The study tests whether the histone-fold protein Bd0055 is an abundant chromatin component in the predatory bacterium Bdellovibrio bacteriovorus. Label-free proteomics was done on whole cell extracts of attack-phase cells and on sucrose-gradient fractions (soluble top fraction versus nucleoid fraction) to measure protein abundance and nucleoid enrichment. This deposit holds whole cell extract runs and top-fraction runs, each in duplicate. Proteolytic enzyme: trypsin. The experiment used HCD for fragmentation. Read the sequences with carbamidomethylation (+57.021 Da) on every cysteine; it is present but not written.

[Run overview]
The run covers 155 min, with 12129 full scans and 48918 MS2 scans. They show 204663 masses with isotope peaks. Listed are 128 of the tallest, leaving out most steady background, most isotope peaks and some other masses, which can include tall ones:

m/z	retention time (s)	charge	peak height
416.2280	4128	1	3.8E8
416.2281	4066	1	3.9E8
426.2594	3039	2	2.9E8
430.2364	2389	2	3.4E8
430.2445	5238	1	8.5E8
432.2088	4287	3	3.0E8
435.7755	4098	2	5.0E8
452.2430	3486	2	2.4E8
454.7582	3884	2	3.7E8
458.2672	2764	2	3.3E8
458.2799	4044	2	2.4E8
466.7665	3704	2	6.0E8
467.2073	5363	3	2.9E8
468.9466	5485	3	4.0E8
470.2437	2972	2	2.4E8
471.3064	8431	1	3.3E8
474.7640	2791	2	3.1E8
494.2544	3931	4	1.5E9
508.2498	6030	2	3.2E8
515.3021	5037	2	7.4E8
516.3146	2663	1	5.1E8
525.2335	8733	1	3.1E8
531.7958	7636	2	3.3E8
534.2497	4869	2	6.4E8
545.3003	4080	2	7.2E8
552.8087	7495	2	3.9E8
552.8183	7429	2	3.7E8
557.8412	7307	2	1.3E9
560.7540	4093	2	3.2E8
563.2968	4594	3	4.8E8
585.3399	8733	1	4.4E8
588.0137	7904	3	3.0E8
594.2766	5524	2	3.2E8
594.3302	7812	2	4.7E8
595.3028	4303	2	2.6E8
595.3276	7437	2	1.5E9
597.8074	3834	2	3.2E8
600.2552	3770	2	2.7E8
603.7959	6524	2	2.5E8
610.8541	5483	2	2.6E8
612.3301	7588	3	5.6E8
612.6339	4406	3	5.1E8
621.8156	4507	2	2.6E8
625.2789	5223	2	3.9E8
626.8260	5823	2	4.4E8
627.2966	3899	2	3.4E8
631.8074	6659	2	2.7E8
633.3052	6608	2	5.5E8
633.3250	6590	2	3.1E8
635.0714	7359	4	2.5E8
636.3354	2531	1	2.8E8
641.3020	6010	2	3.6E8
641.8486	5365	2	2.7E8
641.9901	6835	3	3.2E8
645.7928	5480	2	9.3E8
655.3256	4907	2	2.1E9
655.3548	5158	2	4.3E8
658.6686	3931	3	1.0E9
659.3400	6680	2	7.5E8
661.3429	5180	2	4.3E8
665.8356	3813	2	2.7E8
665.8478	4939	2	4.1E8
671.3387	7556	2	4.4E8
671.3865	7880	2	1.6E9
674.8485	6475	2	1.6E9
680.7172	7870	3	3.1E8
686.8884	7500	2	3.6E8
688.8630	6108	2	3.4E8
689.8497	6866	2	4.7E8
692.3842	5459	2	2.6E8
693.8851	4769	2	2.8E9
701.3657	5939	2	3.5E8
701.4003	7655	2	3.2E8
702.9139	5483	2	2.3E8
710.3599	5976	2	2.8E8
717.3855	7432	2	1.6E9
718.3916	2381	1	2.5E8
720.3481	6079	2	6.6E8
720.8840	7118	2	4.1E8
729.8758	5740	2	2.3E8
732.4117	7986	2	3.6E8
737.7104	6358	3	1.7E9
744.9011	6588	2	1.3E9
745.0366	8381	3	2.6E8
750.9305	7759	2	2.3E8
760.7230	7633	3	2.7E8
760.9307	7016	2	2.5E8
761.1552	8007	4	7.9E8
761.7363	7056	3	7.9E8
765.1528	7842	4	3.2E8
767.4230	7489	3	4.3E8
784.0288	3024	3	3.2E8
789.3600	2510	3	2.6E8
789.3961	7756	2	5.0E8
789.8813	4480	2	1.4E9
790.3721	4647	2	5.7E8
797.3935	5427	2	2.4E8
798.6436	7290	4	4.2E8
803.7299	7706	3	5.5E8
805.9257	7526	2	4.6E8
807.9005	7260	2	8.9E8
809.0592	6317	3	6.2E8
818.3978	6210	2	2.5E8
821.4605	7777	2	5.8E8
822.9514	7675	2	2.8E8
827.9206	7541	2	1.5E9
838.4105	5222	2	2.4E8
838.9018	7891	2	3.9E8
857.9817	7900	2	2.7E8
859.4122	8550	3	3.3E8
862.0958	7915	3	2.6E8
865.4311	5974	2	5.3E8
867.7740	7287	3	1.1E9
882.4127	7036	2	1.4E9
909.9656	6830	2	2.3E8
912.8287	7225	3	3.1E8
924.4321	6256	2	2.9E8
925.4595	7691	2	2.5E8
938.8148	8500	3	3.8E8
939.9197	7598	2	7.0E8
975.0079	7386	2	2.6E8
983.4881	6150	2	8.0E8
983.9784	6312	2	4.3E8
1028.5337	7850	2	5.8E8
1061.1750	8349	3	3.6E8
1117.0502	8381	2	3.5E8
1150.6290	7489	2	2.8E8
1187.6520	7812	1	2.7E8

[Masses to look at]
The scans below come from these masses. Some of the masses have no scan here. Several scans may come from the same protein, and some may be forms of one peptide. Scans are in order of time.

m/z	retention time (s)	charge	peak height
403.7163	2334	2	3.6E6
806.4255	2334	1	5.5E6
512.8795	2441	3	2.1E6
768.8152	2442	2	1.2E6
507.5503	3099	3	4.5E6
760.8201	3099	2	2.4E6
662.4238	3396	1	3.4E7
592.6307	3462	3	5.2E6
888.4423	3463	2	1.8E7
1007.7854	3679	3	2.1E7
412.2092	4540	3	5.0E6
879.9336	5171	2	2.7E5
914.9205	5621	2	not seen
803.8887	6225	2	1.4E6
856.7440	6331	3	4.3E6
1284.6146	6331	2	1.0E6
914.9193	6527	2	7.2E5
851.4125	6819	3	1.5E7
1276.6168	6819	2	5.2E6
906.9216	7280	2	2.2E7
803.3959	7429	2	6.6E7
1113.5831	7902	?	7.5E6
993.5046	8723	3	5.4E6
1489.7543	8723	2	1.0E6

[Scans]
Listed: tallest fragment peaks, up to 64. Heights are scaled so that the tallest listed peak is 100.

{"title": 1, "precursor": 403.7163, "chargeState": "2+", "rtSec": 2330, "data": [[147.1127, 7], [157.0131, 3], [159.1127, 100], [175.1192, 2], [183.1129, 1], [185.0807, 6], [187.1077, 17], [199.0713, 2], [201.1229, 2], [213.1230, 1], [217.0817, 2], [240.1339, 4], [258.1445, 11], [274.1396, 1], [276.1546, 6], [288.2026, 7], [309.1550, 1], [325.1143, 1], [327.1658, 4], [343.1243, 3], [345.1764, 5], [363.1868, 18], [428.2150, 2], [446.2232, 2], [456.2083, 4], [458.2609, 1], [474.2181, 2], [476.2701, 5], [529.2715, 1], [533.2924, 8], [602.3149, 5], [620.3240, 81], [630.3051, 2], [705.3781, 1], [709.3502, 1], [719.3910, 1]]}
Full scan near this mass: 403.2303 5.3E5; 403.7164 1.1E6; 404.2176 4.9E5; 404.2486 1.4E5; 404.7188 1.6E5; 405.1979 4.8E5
Best hit: SVSGLSEK
P(correct): 99%
Ion assignments: y1 147.1127; a2 159.1127; int LS-H2O 183.1129; b2 187.1077; int SE-H2O 199.0713; int LS 201.1229; int SE 217.0817; y2-H2O 258.1445; b3 274.1396; y2 276.1546; y3-H2O 345.1764; y3 363.1868; y4-H2O 458.2609; y4 476.2701; y5 533.2924; y6-H2O 602.3149; y6 620.3240; y7 719.3910

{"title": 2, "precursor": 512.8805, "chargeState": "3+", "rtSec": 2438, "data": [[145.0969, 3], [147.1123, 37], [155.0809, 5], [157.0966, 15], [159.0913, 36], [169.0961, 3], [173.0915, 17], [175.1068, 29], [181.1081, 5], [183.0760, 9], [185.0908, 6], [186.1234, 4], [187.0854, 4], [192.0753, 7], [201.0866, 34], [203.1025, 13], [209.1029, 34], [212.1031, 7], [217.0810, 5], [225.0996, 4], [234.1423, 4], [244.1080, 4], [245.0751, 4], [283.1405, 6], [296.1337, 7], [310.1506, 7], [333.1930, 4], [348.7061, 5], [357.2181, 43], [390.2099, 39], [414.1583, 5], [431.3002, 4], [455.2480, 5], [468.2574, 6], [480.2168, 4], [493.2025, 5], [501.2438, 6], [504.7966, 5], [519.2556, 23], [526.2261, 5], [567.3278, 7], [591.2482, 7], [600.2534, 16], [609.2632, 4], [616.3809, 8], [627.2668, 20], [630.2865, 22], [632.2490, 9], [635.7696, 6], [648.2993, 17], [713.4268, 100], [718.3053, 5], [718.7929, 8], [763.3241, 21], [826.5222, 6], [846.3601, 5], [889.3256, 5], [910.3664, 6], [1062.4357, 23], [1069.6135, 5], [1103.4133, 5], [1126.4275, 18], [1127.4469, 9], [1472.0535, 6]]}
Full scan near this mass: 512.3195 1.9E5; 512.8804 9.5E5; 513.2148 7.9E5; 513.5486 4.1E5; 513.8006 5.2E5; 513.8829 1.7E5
Best hit: TTAHSEM(+15.99)DEEGWK
P(correct): 99%
Ion assignments: int TA-CO 145.0969; y1 147.1123; int TA-H2O 155.0809; imm. W 159.0913; int TA 173.0915; a2 175.1068; int AH-CO 181.1081; b2-H2O 185.0908; b2 203.1025; int AH 209.1029; int SE 217.0810; int HS 225.0996; int GW 244.1080; int DE 245.0751; int AHS 296.1337; int TAH 310.1506; y2 333.1930; y3 390.2099; b5-H2O 480.2168; y4-H2O 501.2438; y4 519.2556; y10-CH4SO++ 600.2534; b6-H2O 609.2632; b6 627.2668; y5-H2O 630.2865; y10++ 632.2490; y5 648.2993; y12++ 718.3053; y6 763.3241; y7-CH4SO 846.3601; b8 889.3256; y7 910.3664; y9-CH4SO 1062.4357; y9 1126.4275

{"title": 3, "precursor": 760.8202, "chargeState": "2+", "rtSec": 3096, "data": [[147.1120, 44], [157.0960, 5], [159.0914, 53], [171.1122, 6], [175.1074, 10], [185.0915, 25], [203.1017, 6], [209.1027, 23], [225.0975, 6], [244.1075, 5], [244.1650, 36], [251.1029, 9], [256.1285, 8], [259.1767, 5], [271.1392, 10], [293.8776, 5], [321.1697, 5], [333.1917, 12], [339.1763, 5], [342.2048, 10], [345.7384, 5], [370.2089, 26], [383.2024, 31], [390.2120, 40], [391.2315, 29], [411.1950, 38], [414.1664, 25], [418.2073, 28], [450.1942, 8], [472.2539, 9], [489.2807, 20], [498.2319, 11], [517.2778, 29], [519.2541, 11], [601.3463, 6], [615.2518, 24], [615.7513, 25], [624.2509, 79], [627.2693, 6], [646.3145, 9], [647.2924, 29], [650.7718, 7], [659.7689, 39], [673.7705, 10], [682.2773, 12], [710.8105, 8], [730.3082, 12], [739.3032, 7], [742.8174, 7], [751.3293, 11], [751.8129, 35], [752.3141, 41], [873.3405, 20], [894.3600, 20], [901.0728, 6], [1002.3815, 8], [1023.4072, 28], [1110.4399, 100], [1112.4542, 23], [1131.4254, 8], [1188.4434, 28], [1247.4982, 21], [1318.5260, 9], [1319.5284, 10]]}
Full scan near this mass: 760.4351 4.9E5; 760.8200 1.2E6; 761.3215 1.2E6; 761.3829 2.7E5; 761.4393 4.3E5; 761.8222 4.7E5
Relative to scan 2, the neutral mass is about 15.99 Da lighter. Recurring here: scan 2's b2, b6, y1, y2, y3 and y4. Shifted by that mass, divided by the ion's charge: scan 2's b8 to 873.3405, y7 to 894.3600, y9 to 1110.4399, y10++ to 624.2509.
Best hit: TTAHSEMDEEGWK
P(correct): 99%
Ion assignments: y1 147.1120; imm. W 159.0914; a2 175.1074; b2-H2O 185.0915; b2 203.1017; int AH 209.1027; int HS 225.0975; int GW 244.1075; b3-H2O 256.1285; y2 333.1917; a4 383.2024; y3 390.2120; b4 411.1950; b5 498.2319; y4 519.2541; y10-H2O++ 615.2518; y10-H2O++ M+1 615.7513; y10++ 624.2509; b6 627.2693; y11-H2O++ 650.7718; y11++ 659.7689; precursor-H2O++ 751.8129; precursor-NH3++ 752.3141; b8 873.3405; y7 894.3600; b9 1002.3815; y8 1023.4072; y9 1110.4399; b10 1131.4254; b11 1188.4434; y10 1247.4982; y11 1318.5260; y11 M+1 1319.5284

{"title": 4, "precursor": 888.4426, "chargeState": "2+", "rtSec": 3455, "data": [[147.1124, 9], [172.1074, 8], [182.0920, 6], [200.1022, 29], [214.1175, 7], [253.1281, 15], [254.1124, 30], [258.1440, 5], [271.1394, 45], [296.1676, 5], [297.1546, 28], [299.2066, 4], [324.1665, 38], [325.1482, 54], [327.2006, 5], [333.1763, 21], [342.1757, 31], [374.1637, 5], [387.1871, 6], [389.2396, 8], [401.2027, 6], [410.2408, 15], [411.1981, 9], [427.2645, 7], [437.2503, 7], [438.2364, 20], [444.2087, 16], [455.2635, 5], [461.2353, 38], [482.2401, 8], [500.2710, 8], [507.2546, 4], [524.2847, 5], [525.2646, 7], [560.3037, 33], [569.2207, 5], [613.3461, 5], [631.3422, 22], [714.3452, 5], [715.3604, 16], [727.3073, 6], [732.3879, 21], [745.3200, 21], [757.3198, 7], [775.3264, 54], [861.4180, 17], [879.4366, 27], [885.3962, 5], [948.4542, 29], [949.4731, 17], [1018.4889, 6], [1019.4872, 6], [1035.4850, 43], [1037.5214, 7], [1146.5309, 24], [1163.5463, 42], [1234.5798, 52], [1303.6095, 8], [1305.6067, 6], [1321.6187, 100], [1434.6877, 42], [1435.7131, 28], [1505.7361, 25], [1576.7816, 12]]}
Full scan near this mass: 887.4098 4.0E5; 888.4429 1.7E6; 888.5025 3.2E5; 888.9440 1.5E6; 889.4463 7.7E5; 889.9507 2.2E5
Best hit: QAAALSAQSSETAVQGEK
P(correct): 99%
Ion assignments: y1 147.1124; a2 172.1074; b2-H2O 182.0920; b2 200.1022; int AAA 214.1175; b3-H2O 253.1281; b3-NH3 254.1124; y2-H2O 258.1440; b3 271.1394; b4-H2O 324.1665; b4-NH3 325.1482; int AAAL 327.2006; y3 333.1763; b4 342.1757; int SAQS 374.1637; int ETAV 401.2027; a5 427.2645; b5-H2O 437.2503; b5-NH3 438.2364; y4-NH3 444.2087; b5 455.2635; y4 461.2353; b6-H2O 524.2847; b6-NH3 525.2646; y5 560.3037; y6 631.3422; y7-NH3 715.3604; y7 732.3879; y8 861.4180; precursor-H2O++ 879.4366; y9 948.4542; y10 1035.4850; y11-NH3 1146.5309; y11 1163.5463; y12 1234.5798; y13-H2O 1303.6095; y13 1321.6187; y14 1434.6877; y15 1505.7361; y16 1576.7816

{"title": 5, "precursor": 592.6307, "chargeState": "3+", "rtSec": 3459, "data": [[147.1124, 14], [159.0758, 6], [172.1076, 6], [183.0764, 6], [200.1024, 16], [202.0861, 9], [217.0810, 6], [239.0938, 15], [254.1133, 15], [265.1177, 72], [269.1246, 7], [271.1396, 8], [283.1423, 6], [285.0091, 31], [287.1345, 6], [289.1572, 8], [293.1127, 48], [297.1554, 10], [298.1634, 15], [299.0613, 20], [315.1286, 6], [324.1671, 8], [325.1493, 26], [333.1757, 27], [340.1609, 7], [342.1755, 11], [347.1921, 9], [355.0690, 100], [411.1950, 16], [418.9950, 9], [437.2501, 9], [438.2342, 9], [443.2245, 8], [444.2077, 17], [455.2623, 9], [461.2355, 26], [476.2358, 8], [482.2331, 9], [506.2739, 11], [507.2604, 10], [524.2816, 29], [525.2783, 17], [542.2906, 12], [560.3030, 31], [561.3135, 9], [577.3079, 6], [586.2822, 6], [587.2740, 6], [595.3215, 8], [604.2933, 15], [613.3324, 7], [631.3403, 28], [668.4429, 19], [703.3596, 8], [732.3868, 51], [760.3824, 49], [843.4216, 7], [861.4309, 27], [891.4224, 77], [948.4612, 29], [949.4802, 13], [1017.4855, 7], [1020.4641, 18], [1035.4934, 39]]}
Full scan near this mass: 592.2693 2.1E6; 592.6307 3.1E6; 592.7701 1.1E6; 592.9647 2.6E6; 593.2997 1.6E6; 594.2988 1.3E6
Same neutral mass as scan 4, in a different charge state and at about the same time. Shared peaks include that scan's y3, y4, y5, y6, y7, y8, y9 and y10.
Best hit: QAAALSAQSSETAVQGEK
P(correct): 99%
Ion assignments: y1 147.1124; int SA 159.0758; a2 172.1076; b2-NH3 183.0764; b2 200.1024; int SE 217.0810; b3-NH3 254.1133; int SAQ-H2O 269.1246; b3 271.1396; int SAQ 287.1345; int QGE 315.1286; b4-H2O 324.1671; b4-NH3 325.1493; y3 333.1757; b4 342.1755; b5-H2O 437.2501; b5-NH3 438.2342; y4-H2O 443.2245; y4-NH3 444.2077; b5 455.2623; y4 461.2355; b6-H2O 524.2816; b6 542.2906; y5 560.3030; b7-H2O 595.3215; b7 613.3324; y6 631.3403; y7 732.3868; y8-H2O 843.4216; y8 861.4309; y9 948.4612; y10-H2O 1017.4855; y10 1035.4934
Likely co-fragmented peptide: YEMGVQEAEK/2 at m/z 592.27, with b2 293.1127; y3 347.1921; y4 476.2358; y5 604.2933; y6 703.3596; y7 760.3824; y8 891.4224; y9 1020.4641

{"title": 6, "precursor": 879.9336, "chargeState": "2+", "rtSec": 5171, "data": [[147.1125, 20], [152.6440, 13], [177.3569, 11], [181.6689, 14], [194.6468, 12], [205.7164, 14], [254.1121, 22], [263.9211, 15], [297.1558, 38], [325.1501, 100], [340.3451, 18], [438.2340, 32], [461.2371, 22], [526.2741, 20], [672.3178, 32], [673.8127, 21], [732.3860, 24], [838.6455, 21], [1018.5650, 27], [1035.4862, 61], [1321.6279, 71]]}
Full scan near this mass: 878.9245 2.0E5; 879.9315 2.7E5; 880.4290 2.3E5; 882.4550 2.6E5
Against scan 5, this peptide measures about 17.02 Da lighter. Recurring here: scan 5's y1, y4, y7 and y10. Moved by the same mass: scan 5's b4 to 325.1501, b5 to 438.2340.
Best hit: (-17.03)-QAAALSAQSSETAVQGEK
P(correct): 90%
Ion assignments: y1 147.1125; b3 254.1121; a4 297.1558; b4 325.1501; b5 438.2340; y4 461.2371; y7 732.3860; y10 1035.4862; y13 1321.6279

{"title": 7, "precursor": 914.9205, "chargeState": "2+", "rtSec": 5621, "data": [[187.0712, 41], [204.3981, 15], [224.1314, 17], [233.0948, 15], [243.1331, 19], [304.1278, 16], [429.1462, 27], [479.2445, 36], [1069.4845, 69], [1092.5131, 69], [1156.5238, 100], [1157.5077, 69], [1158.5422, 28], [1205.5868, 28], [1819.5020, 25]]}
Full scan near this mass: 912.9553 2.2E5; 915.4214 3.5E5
Best hit: EMGELLSSM(+15.99)NEISASSK
P(correct): 60%
Ion assignments: int GE 187.0712; a2 233.0948; int EL 243.1331; b4-H2O 429.1462; y5 479.2445; y10 1069.4845; y11-CH4SO 1092.5131; y11 1156.5238

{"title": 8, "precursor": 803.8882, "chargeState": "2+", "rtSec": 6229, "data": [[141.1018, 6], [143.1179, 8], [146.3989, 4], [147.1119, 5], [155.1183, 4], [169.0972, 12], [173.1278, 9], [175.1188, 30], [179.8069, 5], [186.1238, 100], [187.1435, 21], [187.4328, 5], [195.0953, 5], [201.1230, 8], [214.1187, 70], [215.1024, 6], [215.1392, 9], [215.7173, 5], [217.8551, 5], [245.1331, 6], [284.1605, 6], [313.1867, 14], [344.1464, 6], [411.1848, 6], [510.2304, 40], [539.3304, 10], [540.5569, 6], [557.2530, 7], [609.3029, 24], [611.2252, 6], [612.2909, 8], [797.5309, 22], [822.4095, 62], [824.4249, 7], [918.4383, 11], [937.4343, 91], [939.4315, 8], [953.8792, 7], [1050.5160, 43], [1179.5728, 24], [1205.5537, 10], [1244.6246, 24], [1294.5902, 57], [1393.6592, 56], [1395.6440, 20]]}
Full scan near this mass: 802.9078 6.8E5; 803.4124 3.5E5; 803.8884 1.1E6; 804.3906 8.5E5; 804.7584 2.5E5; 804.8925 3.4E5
Best hit: NVVDELN(+0.98)NVVYGDR
P(correct): 98%
Ion assignments: y1 175.1188; a2 186.1238; b2 214.1187; int VD 215.1024; b3 313.1867; int VDE 344.1464; b4-NH3 411.1848; y4 510.2304; b5 557.2530; y5 609.3029; y7 822.4095; y8 937.4343; y9 1050.5160; y10 1179.5728; y11 1294.5902; y12 1393.6592

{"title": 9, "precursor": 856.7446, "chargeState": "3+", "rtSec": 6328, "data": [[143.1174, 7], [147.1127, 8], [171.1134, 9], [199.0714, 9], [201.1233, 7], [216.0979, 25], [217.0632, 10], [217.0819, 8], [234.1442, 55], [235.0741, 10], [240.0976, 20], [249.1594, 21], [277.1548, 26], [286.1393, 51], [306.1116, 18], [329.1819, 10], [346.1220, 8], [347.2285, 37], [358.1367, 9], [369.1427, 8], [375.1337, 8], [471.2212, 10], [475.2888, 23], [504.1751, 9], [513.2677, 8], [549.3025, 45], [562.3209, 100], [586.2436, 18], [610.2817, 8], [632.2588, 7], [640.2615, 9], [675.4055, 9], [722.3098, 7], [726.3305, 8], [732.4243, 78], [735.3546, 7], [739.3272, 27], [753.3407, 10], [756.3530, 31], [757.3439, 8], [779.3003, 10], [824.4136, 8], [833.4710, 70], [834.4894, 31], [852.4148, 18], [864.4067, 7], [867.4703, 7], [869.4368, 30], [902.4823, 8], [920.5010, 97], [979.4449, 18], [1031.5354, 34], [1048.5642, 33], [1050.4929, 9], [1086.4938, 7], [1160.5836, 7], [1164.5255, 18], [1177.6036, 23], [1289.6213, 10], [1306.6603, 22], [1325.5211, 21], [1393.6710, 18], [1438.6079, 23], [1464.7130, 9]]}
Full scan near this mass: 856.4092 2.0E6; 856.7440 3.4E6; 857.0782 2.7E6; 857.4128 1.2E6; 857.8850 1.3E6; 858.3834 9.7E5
Best hit: VADLNNEISM(+15.99)ASEEQSTGISQISK as its M+1 isotope
P(correct): 99%
Ion assignments: a2 143.1174; y1 147.1127; b2 171.1134; int SE-H2O 199.0714; int IS 201.1233; int QS 216.0979; int SM(+15.99)-H2O 217.0632; int SE 217.0819; y2 234.1442; int SM(+15.99) 235.0741; b3 286.1393; int SM(+15.99)A 306.1116; int ISQ 329.1819; int SEE 346.1220; y3 347.2285; int NNE 358.1367; int LNNE 471.2212; y4 475.2888; b5 513.2677; y5 562.3209; b6-NH3 610.2817; y6 675.4055; y7 732.4243; b7-NH3 739.3272; b7 756.3530; y8 833.4710; b8-NH3 852.4148; b8 869.4368; y9-H2O 902.4823; y9 920.5010; y10-NH3 1031.5354; y10 1048.5642; y11-NH3 1160.5836; y11 1177.6036; y12-NH3 1289.6213; y12 1306.6603; y13 1393.6710; y14 1464.7130

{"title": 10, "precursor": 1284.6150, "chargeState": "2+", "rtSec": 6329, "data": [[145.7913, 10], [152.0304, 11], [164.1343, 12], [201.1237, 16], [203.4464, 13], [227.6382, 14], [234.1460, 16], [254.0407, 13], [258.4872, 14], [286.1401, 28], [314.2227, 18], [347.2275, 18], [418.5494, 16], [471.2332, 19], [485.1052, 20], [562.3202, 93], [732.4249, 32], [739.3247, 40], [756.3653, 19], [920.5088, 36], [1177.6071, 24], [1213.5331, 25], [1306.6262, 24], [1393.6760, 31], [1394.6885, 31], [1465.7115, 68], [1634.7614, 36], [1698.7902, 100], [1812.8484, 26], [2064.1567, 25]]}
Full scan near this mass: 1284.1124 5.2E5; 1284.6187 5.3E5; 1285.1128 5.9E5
Best hit: VADLNNEISM(+15.99)ASEEQSTGISQISK as its M+1 isotope
P(correct): 90%
Ion assignments: int IS 201.1237; y2 234.1460; b3 286.1401; y3 347.2275; y5 562.3202; y7 732.4249; b7-NH3 739.3247; b7 756.3653; y9 920.5088; y11 1177.6071; y12 1306.6262; y13 1393.6760; y13 M+1 1394.6885; y16 1698.7902

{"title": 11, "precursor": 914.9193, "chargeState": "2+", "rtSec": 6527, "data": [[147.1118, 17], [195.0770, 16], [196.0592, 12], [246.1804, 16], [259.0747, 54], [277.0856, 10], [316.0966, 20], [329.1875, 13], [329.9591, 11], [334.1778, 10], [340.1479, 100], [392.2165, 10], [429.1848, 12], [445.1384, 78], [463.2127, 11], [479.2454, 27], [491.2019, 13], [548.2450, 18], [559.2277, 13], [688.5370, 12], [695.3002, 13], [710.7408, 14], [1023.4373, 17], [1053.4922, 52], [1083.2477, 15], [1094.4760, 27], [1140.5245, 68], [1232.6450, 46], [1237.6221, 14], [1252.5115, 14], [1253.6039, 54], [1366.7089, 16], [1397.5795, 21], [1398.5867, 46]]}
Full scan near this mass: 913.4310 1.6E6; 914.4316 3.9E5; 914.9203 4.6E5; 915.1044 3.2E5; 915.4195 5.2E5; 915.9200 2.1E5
Best hit: EM(+15.99)GELLSSMNEISASSK
P(correct): 99%
Ion assignments: y1 147.1118; b2-H2O 259.0747; b2 277.0856; b3-H2O 316.0966; y4 392.2165; b4-H2O 445.1384; y5 479.2454; y10 1053.4922; y11 1140.5245; y12 1253.6039; y13 1366.7089

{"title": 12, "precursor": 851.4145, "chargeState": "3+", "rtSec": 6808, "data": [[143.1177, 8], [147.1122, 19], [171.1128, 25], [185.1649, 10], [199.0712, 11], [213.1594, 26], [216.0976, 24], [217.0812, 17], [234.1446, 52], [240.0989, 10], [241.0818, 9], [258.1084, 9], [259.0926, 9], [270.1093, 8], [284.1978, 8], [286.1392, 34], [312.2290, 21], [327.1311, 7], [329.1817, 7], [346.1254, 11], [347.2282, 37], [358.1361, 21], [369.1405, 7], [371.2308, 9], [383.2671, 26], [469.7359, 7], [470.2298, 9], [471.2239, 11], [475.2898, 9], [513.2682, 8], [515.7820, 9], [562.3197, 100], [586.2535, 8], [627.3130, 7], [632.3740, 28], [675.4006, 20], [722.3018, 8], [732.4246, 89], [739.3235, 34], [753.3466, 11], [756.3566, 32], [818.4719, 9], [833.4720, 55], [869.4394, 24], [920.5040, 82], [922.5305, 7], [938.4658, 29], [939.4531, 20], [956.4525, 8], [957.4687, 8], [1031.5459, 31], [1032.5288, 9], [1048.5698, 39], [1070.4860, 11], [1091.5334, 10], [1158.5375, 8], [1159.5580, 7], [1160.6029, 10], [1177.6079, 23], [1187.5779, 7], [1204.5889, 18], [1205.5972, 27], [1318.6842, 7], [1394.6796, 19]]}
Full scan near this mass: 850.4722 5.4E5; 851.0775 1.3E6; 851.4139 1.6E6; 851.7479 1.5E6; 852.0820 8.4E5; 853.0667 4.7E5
Best hit: VADLNNEISMASEEQSTGISQISK as its M+1 isotope
P(correct): 99%
Ion assignments: a2 143.1177; y1 147.1122; b2 171.1128; int SE-H2O 199.0712; int QS 216.0976; int SE 217.0812; y2 234.1446; int EQ-H2O 240.0989; int EE-H2O 241.0818; int EQ 258.1084; int EE 259.0926; b3 286.1392; int ISQ 329.1817; int SEE 346.1254; y3 347.2282; int NNE 358.1361; y4 475.2898; b5 513.2682; y10-H2O++ 515.7820; y5 562.3197; b6 627.3130; y6 675.4006; y7 732.4246; b7-NH3 739.3235; b7 756.3566; y8 833.4720; b8 869.4394; y9 920.5040; b9-H2O 938.4658; b9-NH3 939.4531; b9 956.4525; y10-NH3 1031.5459; y10 1048.5698; b10-NH3 1070.4860; b11 1158.5375; y11 1177.6079

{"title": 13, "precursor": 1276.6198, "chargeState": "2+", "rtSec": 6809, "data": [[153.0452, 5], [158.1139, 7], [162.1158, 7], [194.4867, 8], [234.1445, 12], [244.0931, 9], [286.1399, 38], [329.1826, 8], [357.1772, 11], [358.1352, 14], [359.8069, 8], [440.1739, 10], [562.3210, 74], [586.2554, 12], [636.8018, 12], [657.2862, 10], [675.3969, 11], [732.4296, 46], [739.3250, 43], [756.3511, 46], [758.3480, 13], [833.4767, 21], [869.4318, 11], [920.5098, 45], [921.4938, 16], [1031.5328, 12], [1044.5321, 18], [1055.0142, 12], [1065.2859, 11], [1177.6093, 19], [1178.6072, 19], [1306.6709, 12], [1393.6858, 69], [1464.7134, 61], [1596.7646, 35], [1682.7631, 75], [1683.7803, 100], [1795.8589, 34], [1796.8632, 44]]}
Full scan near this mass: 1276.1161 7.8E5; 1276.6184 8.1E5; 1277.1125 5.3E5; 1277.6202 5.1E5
Best hit: VADLNNEISMASEEQSTGISQISK as its M+1 isotope
P(correct): 99%
Ion assignments: y2 234.1445; int NE 244.0931; b3 286.1399; int ISQ 329.1826; int NEI 357.1772; int NNE 358.1352; y5 562.3210; y6 675.3969; y7 732.4296; b7-NH3 739.3250; b7 756.3511; y8 833.4767; b8 869.4318; y9 920.5098; y10-NH3 1031.5328; y11 1177.6093; y11 M+1 1178.6072; y12 1306.6709; y13 1393.6858; y14 1464.7134; y16 1682.7631; y16 M+1 1683.7803; y17 1795.8589; y17 M+1 1796.8632

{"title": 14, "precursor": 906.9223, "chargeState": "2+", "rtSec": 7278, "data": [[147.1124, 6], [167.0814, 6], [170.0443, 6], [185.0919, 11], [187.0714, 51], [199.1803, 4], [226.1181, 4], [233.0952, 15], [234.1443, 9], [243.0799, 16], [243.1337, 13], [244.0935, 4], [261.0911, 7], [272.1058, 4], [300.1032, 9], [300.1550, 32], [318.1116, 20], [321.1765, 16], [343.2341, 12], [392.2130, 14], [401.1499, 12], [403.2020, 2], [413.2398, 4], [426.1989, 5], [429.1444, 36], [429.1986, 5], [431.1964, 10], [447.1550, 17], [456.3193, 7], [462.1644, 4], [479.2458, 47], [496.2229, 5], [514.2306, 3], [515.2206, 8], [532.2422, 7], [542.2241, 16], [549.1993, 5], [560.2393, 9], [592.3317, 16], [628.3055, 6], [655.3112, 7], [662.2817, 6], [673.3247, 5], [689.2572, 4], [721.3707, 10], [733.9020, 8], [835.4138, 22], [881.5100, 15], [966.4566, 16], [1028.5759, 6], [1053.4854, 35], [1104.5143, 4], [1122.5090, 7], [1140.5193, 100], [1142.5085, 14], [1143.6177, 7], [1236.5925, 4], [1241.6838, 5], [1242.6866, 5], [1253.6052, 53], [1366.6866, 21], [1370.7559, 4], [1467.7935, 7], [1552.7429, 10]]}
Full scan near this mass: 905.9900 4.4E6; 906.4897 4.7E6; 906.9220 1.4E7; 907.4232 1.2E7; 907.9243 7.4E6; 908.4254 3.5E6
Relative to scan 11, this peptide measures about 15.99 Da lighter. Shared peaks include scan 11's y1, y4, y5, y10, y11, y12 and y13. Shifted by that mass: scan 11's b2 to 261.0911.
Best hit: EMGELLSSMNEISASSK
P(correct): 99%
Ion assignments: y1 147.1124; int GE 187.0714; a2 233.0952; y2 234.1443; b2-H2O 243.0799; int EL 243.1337; int NE 244.0935; b2 261.0911; b3-H2O 300.1032; int GEL 300.1550; b3 318.1116; y3 321.1765; y4 392.2130; int GELL 413.2398; b4-H2O 429.1444; int MGEL 431.1964; b4 447.1550; int SMNE 462.1644; y5 479.2458; a5 532.2422; b5-H2O 542.2241; b5 560.2393; y6 592.3317; b6-H2O 655.3112; b6 673.3247; y7 721.3707; y8 835.4138; y9 966.4566; y10 1053.4854; y11-H2O 1122.5090; y11 1140.5193; y12 1253.6052; y13 1366.6866; y15 1552.7429
Likely co-fragmented peptide: IGSSPGAVNFPNVDLPVK/2 at m/z 905.99, with y3 343.2341; y4 456.3193; y8 881.5100; y9 1028.5759; y11 1241.6838

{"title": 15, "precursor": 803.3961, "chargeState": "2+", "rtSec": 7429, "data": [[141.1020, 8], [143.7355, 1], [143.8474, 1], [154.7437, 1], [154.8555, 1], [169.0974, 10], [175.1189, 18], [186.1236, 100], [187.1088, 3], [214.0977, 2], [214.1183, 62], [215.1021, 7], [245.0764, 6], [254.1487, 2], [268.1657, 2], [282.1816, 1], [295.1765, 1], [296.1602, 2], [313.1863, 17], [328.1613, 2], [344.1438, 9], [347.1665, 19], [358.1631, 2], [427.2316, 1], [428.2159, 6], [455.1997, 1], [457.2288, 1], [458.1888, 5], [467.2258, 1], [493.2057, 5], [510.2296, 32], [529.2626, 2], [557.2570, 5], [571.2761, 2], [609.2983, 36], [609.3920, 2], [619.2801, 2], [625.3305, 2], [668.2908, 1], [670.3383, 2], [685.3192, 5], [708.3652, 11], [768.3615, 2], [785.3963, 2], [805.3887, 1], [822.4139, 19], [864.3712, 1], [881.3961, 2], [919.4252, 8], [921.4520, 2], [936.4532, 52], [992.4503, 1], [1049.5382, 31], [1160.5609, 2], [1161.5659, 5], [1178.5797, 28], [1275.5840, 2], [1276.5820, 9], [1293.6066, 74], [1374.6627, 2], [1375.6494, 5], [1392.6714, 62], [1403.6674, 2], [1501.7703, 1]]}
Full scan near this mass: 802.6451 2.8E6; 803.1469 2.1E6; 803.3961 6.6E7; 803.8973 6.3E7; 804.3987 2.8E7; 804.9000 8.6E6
Against scan 8, the neutral mass is about 0.98 Da lighter. Shared peaks include scan 8's b2, b3, b5, y1, y4, y5 and y7. Shifted by that mass: that scan's y8 to 936.4532, y9 to 1049.5382, y10 to 1178.5797, y11 to 1293.6066, y12 to 1392.6714.
Best hit: NVVDELNNVVYGDR
P(correct): 99%
Ion assignments: y1 175.1189; a2 186.1236; int VD-CO 187.1088; b2 214.1183; int VD 215.1021; int DE 245.0764; b3-H2O 295.1765; b3-NH3 296.1602; b3 313.1863; int NNV 328.1613; int VDE 344.1438; y3 347.1665; int DEL 358.1631; int NNVV 427.2316; b4 428.2159; int VDEL 457.2288; y4-NH3 493.2057; y4 510.2296; a5 529.2626; b5 557.2570; y5 609.2983; b6 670.3383; y6 708.3652; y7-NH3 805.3887; y7 822.4139; b8-NH3 881.3961; y8-NH3 919.4252; y8 936.4532; y9 1049.5382; y10-H2O 1160.5609; y10 1178.5797; y11-H2O 1275.5840; y11-NH3 1276.5820; y11 1293.6066; y12-H2O 1374.6627; y12-NH3 1375.6494; y12 1392.6714

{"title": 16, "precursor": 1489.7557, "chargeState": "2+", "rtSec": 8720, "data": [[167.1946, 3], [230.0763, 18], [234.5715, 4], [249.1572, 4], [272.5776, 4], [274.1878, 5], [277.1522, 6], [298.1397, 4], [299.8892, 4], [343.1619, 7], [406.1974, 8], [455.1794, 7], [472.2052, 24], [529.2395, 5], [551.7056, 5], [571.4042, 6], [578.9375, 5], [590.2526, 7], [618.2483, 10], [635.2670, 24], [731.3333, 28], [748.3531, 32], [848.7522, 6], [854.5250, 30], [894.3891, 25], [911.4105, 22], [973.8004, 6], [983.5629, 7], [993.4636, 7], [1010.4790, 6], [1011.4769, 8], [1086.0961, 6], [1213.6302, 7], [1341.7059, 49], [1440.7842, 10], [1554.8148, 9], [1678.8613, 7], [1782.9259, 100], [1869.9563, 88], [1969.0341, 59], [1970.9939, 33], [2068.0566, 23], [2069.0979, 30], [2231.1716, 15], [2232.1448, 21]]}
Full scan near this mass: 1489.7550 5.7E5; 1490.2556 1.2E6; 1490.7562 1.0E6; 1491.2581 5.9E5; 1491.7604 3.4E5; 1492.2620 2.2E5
Best hit: DNLEYLYVVSPMNVGATEEPWALIVR
P(correct): 98%
Ion assignments: b2 230.0763; y2 274.1878; int YL 277.1522; b3 343.1619; int LEY 406.1974; b4-NH3 455.1794; b4 472.2052; b5-NH3 618.2483; b5 635.2670; b6-NH3 731.3333; b6 748.3531; y7 854.5250; b7-NH3 894.3891; b7 911.4105; y8 983.5629; b8-NH3 993.4636; b8 1010.4790; y12 1341.7059; y13 1440.7842; y14 1554.8148; y16 1782.9259; y17 1869.9563; y18 1969.0341; y19 2068.0566; y20 2231.1716

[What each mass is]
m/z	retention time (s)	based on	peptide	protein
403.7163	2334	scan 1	SVSGLSEK	mcp
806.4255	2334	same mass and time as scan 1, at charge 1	SVSGLSEK	mcp
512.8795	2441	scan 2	TTAHSEM(+15.99)DEEGWK	mcp
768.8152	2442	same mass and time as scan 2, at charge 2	TTAHSEM(+15.99)DEEGWK	mcp
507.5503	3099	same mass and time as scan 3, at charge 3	TTAHSEMDEEGWK	mcp
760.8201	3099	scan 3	TTAHSEMDEEGWK	mcp
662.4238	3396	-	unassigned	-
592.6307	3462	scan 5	QAAALSAQSSETAVQGEK	mcp
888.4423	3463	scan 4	QAAALSAQSSETAVQGEK	mcp
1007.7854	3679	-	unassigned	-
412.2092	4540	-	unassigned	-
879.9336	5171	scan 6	(-17.03)-QAAALSAQSSETAVQGEK	mcp
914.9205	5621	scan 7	EMGELLSSM(+15.99)NEISASSK (uncertain)	mcp, if the peptide is right
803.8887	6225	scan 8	NVVDELN(+0.98)NVVYGDR	mcp
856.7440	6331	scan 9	VADLNNEISM(+15.99)ASEEQSTGISQISK as its M+1 isotope	mcp
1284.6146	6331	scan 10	VADLNNEISM(+15.99)ASEEQSTGISQISK as its M+1 isotope	mcp
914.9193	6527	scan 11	EM(+15.99)GELLSSMNEISASSK	mcp
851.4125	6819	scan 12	VADLNNEISMASEEQSTGISQISK as its M+1 isotope	mcp
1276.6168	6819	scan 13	VADLNNEISMASEEQSTGISQISK as its M+1 isotope	mcp
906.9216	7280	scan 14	EMGELLSSMNEISASSK	mcp
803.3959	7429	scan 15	NVVDELNNVVYGDR	mcp
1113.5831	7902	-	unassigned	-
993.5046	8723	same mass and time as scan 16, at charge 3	DNLEYLYVVSPMNVGATEEPWALIVR	mcp
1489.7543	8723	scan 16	DNLEYLYVVSPMNVGATEEPWALIVR	mcp

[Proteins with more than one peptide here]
- Scans 1, 2, 3, 4, 5, 6, 8, 9, 10, 11, 12, 13, 14, 15 and 16: 7 peptides of Methyl-accepting chemotaxis protein (mcp, Q6MNZ1). These scans cover residues 279-304, 346-353, 409-443, 536-559, 594-607 and 620-632 of its 634 residues. Scan 7 may belong here too.